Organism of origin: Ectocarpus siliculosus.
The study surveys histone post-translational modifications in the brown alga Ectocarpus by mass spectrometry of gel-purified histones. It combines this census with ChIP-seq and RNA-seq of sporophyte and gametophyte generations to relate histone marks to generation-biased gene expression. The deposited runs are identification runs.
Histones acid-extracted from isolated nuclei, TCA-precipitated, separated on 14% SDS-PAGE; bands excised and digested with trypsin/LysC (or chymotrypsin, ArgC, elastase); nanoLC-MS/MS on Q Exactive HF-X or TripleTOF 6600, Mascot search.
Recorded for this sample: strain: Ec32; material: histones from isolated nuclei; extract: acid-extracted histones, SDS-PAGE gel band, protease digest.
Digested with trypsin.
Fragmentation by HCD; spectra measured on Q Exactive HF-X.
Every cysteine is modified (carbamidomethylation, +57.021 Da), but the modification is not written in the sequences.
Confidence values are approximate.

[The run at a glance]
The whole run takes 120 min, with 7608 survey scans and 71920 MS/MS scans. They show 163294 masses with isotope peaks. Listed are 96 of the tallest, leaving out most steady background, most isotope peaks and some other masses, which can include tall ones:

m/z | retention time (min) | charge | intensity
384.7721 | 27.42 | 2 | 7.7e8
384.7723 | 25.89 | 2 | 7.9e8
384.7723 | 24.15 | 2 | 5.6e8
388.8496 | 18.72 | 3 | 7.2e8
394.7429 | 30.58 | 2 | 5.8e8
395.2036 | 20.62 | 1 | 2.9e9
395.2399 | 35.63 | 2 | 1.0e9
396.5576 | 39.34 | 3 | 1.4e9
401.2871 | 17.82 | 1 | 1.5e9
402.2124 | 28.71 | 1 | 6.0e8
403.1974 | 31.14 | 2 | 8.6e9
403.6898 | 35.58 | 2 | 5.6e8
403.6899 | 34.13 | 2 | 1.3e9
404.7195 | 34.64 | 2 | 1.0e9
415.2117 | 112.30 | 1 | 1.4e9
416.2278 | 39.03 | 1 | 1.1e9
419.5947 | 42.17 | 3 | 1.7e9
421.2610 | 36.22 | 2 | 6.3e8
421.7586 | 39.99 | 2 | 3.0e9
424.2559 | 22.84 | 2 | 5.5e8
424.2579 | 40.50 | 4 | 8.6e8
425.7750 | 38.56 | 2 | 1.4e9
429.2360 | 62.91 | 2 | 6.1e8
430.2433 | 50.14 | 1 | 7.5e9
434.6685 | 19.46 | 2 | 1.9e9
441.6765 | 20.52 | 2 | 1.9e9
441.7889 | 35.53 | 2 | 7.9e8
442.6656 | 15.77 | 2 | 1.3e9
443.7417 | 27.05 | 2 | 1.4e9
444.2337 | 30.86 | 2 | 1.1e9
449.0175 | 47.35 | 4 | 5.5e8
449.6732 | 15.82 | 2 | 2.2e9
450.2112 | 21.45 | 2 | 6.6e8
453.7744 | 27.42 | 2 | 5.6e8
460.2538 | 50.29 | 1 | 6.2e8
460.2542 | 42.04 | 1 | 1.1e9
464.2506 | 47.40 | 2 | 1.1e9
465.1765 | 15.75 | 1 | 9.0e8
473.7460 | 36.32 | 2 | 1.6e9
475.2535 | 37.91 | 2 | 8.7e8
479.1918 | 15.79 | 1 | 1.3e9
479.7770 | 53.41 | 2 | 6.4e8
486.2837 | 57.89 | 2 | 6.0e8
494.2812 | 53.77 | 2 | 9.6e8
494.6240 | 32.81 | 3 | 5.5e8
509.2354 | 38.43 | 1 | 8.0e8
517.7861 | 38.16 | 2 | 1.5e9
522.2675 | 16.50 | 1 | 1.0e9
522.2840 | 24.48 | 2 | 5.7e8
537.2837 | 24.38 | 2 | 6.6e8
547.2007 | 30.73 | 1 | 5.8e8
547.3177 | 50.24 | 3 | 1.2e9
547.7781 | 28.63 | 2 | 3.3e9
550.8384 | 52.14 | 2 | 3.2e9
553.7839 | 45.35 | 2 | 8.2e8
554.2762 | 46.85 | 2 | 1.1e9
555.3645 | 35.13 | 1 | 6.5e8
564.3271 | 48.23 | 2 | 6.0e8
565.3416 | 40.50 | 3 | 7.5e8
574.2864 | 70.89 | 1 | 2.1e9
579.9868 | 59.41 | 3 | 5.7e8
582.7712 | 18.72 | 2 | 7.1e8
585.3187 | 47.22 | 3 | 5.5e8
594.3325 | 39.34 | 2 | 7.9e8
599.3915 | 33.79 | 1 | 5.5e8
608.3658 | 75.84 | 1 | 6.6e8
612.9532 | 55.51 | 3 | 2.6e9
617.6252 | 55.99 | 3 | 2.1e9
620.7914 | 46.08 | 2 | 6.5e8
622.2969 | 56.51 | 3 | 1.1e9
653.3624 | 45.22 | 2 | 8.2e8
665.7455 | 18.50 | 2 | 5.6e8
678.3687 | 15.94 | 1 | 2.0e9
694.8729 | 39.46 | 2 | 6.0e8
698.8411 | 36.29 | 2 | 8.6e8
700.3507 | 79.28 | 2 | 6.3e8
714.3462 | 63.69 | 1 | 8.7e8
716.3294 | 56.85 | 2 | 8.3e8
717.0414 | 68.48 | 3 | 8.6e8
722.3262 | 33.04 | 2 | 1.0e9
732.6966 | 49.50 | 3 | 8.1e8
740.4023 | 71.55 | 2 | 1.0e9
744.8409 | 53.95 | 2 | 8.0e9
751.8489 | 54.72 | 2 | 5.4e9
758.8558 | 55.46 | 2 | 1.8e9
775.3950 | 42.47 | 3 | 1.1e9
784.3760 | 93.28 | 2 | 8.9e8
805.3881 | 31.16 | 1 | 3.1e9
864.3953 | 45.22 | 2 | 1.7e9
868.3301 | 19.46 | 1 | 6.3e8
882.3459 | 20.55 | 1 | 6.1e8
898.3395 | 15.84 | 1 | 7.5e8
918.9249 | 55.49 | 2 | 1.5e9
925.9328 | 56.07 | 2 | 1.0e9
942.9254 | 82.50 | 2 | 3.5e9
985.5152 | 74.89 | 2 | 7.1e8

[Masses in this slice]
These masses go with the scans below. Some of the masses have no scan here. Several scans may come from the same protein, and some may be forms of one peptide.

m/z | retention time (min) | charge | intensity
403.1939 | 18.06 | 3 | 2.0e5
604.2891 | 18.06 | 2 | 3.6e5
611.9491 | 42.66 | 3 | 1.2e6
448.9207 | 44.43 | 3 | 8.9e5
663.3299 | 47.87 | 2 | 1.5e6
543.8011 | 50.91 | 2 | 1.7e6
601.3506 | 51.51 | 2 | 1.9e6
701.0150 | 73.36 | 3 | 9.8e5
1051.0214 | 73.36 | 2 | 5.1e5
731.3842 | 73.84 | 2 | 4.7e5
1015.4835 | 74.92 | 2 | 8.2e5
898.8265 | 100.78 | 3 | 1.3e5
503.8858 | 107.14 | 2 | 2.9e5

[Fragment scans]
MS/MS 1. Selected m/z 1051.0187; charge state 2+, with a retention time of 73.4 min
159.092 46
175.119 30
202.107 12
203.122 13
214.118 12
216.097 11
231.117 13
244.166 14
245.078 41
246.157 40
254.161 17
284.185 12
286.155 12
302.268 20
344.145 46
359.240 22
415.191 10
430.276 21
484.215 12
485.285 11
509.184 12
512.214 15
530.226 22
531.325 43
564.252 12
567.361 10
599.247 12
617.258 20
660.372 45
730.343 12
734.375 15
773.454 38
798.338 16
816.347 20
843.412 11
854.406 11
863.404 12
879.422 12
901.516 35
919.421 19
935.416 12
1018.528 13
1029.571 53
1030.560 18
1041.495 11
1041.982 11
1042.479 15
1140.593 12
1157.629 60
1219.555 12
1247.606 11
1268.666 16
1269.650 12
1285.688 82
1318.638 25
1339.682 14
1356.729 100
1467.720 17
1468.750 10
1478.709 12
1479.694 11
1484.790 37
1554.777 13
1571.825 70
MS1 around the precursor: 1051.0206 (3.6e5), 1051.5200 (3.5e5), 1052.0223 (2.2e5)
Possible identities: {"EDVWSQAQQQQLETALAR": 0.99}
Assignments: immonium W at 159.092, y1 at 175.119, int SQ at 216.097, b2 at 245.078, y2 at 246.157, int VW at 286.155, b3 at 344.145, y3 at 359.240, int SQAQ at 415.191, y4 at 430.276, b4-H2O at 512.214, b4 at 530.226, y5 at 531.325, b5-H2O at 599.247, b5 at 617.258, y6 at 660.372, y13-NH3++ at 734.375, y7 at 773.454, b7-H2O at 798.338, b7 at 816.347, y8 at 901.516, y9 at 1029.571, y10-NH3 at 1140.593, y10 at 1157.629, y11-NH3 at 1268.666, y11 at 1285.688, y12 at 1356.729, y13 at 1484.790, y14-NH3 at 1554.777, y14 at 1571.825

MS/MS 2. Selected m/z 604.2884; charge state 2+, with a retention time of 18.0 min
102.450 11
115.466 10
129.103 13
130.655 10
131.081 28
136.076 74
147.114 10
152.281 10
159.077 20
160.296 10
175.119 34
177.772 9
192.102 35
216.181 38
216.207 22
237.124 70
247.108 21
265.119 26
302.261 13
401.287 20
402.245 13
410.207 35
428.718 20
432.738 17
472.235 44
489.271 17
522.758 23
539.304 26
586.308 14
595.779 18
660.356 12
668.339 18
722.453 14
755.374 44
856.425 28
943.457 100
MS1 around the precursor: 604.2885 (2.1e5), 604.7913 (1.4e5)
Possible identities: {"YTSTSEHQVR": 0.99}
Assignments: immonium Y at 136.076, y1 at 175.119, a2 at 237.124, b2-H2O at 247.108, b2 at 265.119, y3 at 402.245, y7++ at 428.718, y8++ at 472.235, y9++ at 522.758, y4 at 539.304, precursor-NH3++ at 595.779, y5 at 668.339, y6 at 755.374, y7 at 856.425, y8 at 943.457

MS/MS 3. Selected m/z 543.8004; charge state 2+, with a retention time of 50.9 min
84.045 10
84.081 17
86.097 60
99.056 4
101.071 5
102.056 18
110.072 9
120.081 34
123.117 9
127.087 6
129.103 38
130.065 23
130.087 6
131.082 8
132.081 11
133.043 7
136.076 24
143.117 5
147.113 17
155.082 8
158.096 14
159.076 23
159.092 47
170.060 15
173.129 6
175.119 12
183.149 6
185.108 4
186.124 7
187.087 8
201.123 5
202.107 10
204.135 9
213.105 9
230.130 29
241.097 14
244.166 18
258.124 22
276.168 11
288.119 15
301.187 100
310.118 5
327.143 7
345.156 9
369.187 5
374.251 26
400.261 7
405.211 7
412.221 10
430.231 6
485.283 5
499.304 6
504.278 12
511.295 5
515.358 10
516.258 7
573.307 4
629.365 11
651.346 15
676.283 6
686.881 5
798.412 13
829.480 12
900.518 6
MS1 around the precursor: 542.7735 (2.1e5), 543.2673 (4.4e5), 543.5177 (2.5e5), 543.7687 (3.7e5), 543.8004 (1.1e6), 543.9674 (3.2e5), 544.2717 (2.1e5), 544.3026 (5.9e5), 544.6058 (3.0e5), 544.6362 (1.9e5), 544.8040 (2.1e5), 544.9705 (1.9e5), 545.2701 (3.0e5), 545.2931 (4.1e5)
Possible identities: {"WASISAAVPGK": 0.99}
Assignments: immonium K-NH3 at 84.081, immonium L/I at 86.097, y1-H2O at 129.103, y1-NH3 at 130.087, y1 at 147.113, immonium W at 159.092, y2-H2O at 186.124, y2 at 204.135, a2 at 230.130, b2 at 258.124, y3 at 301.187, b3-H2O at 327.143, b3 at 345.156, y4 at 400.261, y7 at 629.365, y9 at 829.480, y10 at 900.518

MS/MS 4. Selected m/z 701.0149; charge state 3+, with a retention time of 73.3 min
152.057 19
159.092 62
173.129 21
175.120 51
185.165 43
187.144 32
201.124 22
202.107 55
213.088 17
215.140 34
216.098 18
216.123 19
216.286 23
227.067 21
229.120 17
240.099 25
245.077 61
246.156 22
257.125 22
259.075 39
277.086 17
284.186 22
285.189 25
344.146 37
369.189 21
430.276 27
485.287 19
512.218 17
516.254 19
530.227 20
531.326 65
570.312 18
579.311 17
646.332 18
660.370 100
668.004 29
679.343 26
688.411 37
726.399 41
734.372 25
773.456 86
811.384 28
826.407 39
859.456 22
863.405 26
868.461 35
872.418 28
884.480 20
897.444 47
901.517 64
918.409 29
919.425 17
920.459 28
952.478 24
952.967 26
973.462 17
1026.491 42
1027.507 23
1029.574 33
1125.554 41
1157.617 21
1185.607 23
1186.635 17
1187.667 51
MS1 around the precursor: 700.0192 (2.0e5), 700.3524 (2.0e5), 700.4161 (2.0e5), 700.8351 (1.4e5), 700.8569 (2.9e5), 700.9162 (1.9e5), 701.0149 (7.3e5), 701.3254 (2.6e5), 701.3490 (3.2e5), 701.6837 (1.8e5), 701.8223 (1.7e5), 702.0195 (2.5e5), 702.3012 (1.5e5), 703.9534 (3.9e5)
The same neutral mass as scan 1, at another charge and at about the same time. Recurring here: that scan's y2, y4, y5, y6, y7, y8, y9 and y10.
Possible identities: {"EDVWSQAQQQQLETALAR": 0.99}
Assignments: immonium W at 159.092, y1 at 175.120, b2-H2O at 227.067, b2 at 245.077, y2 at 246.156, b3 at 344.146, y4 at 430.276, b4-H2O at 512.218, b4 at 530.227, y5 at 531.326, y10-H2O++ at 570.312, y10++ at 579.311, y6 at 660.370, y13-NH3++ at 734.372, y7 at 773.456, y8-NH3 at 884.480, y8 at 901.517, y16-NH3++ at 920.459, y9 at 1029.574, y10 at 1157.617

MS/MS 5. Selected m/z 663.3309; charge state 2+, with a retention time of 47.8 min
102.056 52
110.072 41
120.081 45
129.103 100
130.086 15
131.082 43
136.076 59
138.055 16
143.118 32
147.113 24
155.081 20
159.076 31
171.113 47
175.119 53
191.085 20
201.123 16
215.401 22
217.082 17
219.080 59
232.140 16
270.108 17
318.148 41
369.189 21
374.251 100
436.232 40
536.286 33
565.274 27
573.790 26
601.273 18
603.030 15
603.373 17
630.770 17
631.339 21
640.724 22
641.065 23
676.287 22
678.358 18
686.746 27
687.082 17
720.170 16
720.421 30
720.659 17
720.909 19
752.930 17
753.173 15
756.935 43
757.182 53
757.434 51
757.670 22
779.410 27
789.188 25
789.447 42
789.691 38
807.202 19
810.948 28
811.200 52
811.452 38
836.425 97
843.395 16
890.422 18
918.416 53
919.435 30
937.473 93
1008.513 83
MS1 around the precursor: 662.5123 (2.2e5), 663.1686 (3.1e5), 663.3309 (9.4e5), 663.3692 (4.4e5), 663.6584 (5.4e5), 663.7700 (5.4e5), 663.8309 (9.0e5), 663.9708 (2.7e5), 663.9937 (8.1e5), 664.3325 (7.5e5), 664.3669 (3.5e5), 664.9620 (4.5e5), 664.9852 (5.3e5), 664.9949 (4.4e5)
Possible identities: {"VAM(ox)ATGTLEGFGR": 0.99}
Assignments: immonium E at 102.056, immonium F at 120.081, a2 at 143.118, b2 at 171.113, y1 at 175.119, y2 at 232.140, b3 at 318.148, y4 at 436.232, y5 at 565.274, y6 at 678.358, y7 at 779.410, y8 at 836.425, b9 at 890.422, y9 at 937.473, y10 at 1008.513

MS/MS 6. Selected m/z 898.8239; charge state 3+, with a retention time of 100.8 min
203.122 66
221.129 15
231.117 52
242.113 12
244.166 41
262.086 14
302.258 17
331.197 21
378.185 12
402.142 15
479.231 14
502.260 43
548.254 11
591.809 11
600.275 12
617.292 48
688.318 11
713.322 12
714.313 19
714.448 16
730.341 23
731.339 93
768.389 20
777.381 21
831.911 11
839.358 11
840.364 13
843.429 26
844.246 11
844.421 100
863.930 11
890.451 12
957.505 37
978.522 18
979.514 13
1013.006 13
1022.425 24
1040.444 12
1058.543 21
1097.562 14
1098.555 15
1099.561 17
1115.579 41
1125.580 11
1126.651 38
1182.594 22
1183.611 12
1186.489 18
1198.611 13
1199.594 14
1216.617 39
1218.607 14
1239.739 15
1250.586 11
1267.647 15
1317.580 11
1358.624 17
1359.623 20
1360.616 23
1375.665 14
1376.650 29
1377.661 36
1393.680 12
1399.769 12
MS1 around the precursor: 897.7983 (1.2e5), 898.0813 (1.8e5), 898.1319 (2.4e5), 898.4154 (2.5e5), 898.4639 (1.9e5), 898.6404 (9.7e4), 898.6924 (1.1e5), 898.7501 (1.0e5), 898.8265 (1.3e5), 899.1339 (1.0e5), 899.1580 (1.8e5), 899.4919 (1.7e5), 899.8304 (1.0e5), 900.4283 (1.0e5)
Possible identities: {"AADGEKPVPIFGICLGNQLLALAAGAK": 0.90}
Assignments: b12++ at 591.809, y8 at 714.448, b8 at 768.389, b10 at 978.522, b11 at 1125.580, y12 at 1126.651, y13 at 1239.739, y14 at 1399.769

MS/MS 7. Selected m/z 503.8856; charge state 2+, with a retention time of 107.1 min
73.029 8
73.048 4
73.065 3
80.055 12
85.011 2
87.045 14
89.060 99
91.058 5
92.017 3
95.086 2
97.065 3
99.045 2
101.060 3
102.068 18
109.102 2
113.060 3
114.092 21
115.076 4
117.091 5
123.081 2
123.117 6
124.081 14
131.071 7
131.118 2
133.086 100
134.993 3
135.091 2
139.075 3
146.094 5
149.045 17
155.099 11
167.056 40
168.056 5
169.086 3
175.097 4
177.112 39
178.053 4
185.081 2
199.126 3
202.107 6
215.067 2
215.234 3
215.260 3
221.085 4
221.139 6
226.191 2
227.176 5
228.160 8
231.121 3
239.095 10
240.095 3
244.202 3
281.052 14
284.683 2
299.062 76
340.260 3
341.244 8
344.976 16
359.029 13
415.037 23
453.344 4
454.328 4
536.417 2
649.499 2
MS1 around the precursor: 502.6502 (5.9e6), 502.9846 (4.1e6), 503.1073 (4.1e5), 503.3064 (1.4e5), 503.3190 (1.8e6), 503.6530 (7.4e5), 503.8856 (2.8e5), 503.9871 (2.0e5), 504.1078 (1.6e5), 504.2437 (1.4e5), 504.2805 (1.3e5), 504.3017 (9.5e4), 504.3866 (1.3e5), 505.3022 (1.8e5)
Possible identities: not identified

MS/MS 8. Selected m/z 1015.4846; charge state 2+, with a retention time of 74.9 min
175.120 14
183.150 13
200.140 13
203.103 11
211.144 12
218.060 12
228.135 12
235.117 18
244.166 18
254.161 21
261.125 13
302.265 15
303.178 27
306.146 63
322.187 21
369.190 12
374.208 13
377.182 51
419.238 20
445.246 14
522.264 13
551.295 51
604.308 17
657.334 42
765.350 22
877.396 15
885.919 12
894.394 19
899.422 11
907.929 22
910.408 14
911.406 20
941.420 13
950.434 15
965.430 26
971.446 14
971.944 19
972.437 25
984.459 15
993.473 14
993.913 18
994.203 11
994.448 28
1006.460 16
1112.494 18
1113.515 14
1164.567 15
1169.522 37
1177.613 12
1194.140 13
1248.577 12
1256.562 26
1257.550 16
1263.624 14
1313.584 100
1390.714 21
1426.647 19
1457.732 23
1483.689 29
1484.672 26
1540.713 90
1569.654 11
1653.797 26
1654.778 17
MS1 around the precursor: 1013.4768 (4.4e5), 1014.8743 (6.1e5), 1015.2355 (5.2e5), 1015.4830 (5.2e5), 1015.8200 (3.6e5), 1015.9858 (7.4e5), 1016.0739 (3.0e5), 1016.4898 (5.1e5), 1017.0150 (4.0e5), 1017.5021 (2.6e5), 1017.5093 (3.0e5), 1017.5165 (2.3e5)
Possible identities: {"AAYALGGLGSGFAENEAEFR": 0.99}
Assignments: y1 at 175.120, int LGG at 228.135, b3 at 306.146, y2 at 322.187, b4 at 377.182, y4 at 522.264, b7 at 604.308, y6 at 765.350, y7 at 894.394, y8 at 965.430, y19-NH3++ at 971.446, y19-NH3++ 13C at 971.944, precursor-H2O++ at 1006.460, y9 at 1112.494, y10 at 1169.522, y11 at 1256.562, y12 at 1313.584, y13 at 1426.647, y14 at 1483.689, y15 at 1540.713, y16 at 1653.797

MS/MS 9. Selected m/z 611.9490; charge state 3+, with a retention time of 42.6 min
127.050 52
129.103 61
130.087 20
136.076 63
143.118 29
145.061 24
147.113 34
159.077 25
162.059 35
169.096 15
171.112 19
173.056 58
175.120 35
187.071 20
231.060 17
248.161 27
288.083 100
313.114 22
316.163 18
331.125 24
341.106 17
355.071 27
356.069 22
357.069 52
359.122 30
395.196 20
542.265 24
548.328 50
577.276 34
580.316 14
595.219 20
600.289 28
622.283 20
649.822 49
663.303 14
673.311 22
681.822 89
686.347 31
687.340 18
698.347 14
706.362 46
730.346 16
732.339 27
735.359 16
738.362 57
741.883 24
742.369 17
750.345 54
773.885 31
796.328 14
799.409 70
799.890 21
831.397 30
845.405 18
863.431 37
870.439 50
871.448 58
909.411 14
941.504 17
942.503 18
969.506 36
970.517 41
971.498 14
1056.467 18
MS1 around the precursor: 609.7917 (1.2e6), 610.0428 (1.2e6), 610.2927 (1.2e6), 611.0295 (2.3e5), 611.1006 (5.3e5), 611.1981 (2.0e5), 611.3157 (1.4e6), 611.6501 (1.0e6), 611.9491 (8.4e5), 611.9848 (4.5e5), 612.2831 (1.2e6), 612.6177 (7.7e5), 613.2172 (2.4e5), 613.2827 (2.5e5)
Possible identities: no confident match

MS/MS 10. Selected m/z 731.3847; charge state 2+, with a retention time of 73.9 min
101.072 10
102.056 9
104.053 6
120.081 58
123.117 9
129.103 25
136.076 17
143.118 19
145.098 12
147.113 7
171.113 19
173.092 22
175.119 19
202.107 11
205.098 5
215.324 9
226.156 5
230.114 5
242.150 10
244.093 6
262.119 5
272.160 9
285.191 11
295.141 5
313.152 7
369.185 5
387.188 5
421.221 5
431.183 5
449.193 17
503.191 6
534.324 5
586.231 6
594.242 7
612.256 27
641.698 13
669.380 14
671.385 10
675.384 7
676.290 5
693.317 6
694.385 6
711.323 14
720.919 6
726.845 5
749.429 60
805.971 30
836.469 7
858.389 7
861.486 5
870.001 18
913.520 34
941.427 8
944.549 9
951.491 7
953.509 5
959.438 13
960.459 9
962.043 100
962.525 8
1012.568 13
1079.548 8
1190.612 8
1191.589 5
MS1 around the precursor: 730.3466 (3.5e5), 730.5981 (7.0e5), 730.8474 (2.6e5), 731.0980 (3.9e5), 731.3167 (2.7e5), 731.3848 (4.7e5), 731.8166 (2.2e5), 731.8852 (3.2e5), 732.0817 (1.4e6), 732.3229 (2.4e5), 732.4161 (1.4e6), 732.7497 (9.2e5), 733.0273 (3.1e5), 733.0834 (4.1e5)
Possible identities: {"TAVDMGTAAIAELAK": 0.90}
Assignments: immonium E at 102.056, immonium M at 104.053, y1-H2O at 129.103, a2 at 145.098, y1 at 147.113, b2 at 173.092, b3 at 272.160, b4 at 387.188, y10 at 944.549, y12 at 1190.612
Probably co-isolated: FGGALDKAAEMFTQGADEGADAAEYVKR, charge 4, m/z 730.34; its peaks: y1 at 175.119, b2 at 205.098, b3 at 262.119, y5 at 694.385, y7 at 836.469, y8 at 951.491, y10 at 1079.548

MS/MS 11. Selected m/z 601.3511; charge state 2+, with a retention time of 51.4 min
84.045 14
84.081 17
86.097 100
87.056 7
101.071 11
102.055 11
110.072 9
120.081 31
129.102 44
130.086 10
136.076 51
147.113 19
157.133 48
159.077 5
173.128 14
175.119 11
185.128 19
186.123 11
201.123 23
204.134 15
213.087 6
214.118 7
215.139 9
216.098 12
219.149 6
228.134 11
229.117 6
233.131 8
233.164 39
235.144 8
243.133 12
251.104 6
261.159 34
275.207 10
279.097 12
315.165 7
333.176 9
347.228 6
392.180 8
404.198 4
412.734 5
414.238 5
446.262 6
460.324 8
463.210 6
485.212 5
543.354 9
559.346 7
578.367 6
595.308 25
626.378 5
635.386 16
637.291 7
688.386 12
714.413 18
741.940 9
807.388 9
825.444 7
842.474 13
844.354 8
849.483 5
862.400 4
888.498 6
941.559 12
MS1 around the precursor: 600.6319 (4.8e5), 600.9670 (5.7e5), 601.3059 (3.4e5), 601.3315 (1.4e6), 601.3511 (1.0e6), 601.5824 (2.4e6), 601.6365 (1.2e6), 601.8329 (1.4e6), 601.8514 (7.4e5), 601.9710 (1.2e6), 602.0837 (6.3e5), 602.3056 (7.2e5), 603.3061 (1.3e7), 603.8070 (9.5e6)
Possible identities: {"LFVQGNPVTVK": 0.99}
Assignments: immonium Q-NH3 at 84.045, immonium K-NH3 at 84.081, immonium L/I at 86.097, immonium N at 87.056, immonium Q at 101.071, immonium F at 120.081, y1-H2O at 129.102, y1-NH3 at 130.086, y1 at 147.113, a2 at 233.164, b2 at 261.159, y3 at 347.228, y8-H2O++ at 412.734, y5 at 543.354, y7 at 714.413, y8-NH3 at 825.444, y8 at 842.474
Probably co-isolated: M(ox)SHISTGGGASLELLEGK, charge 3, m/z 601.64; its peaks: y2 at 204.134, y3 at 333.176, y4 at 446.262, y5 at 559.346, y6 at 688.386, y8 at 888.498

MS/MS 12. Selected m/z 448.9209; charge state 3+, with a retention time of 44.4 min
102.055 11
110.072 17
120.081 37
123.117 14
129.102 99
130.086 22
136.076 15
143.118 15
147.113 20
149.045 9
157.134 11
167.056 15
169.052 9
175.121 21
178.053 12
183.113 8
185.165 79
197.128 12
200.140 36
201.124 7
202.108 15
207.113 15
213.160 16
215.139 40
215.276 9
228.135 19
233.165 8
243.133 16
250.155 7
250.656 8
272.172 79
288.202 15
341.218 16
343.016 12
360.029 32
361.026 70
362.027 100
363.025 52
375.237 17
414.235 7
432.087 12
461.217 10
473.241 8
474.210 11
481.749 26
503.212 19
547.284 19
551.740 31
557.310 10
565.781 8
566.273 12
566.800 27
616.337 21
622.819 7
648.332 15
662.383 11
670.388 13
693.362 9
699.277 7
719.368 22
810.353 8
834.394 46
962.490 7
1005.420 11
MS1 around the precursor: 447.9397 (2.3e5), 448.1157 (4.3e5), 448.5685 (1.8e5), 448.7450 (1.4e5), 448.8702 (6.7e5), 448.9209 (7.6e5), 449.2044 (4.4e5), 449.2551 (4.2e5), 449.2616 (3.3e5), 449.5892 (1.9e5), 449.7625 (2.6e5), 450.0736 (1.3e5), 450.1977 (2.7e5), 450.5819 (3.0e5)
Possible identities: {"IVGLKDATGDLSR": 0.99}
Assignments: y1 at 175.121, a2 at 185.165, b2 at 213.160, y3 at 375.237, int GLKD at 414.235, y4-NH3 at 473.241, y9++ at 481.749, y5 at 547.284, y11++ at 566.800, y12++ at 616.337, y6 at 648.332, y7 at 719.368, y8 at 834.394, y9 at 962.490

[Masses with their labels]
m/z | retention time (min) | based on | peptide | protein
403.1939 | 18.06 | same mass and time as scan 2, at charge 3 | YTSTSEHQVR | PYR1-3
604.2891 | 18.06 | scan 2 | YTSTSEHQVR | PYR1-3
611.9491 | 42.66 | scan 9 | unlabelled | -
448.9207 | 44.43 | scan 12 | IVGLKDATGDLSR | 4-hydroxy-tetrahydrodipicolinate synthase (D7FWT1)
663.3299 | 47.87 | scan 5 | VAM(ox)ATGTLEGFGR | PYR1-3
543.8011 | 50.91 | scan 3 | WASISAAVPGK | Hsp40
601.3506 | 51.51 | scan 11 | LFVQGNPVTVK | 4-hydroxy-tetrahydrodipicolinate synthase (D7FWT1)
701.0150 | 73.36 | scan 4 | EDVWSQAQQQQLETALAR | Hsp40
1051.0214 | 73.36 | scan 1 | EDVWSQAQQQQLETALAR | Hsp40
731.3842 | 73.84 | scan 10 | TAVDMGTAAIAELAK | 4-hydroxy-tetrahydrodipicolinate synthase (D7FWT1)
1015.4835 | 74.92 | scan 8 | AAYALGGLGSGFAENEAEFR | PYR1-3
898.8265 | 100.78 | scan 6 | AADGEKPVPIFGICLGNQLLALAAGAK | PYR1-3
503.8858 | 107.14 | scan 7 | unlabelled | -

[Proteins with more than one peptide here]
- Scans 1, 3 and 4: 2 peptides of Heat shock protein 40 (Hsp40, D7FN52). These scans cover residues 552-569 and 580-590 of its 633 residues.
- Scans 2, 5, 6 and 8: 4 peptides of Multifunctional pyrimidine synthesis protein (PYR1-3, D7FRF3). These scans cover residues 104-130, 409-428, 707-719 and 738-747 of its 1331 residues.
- Scans 10, 11 and 12: 3 peptides of 4-hydroxy-tetrahydrodipicolinate synthase (Esi_0312_0024, D7FWT1). These scans cover residues 218-232, 236-248 and 322-332 of its 377 residues.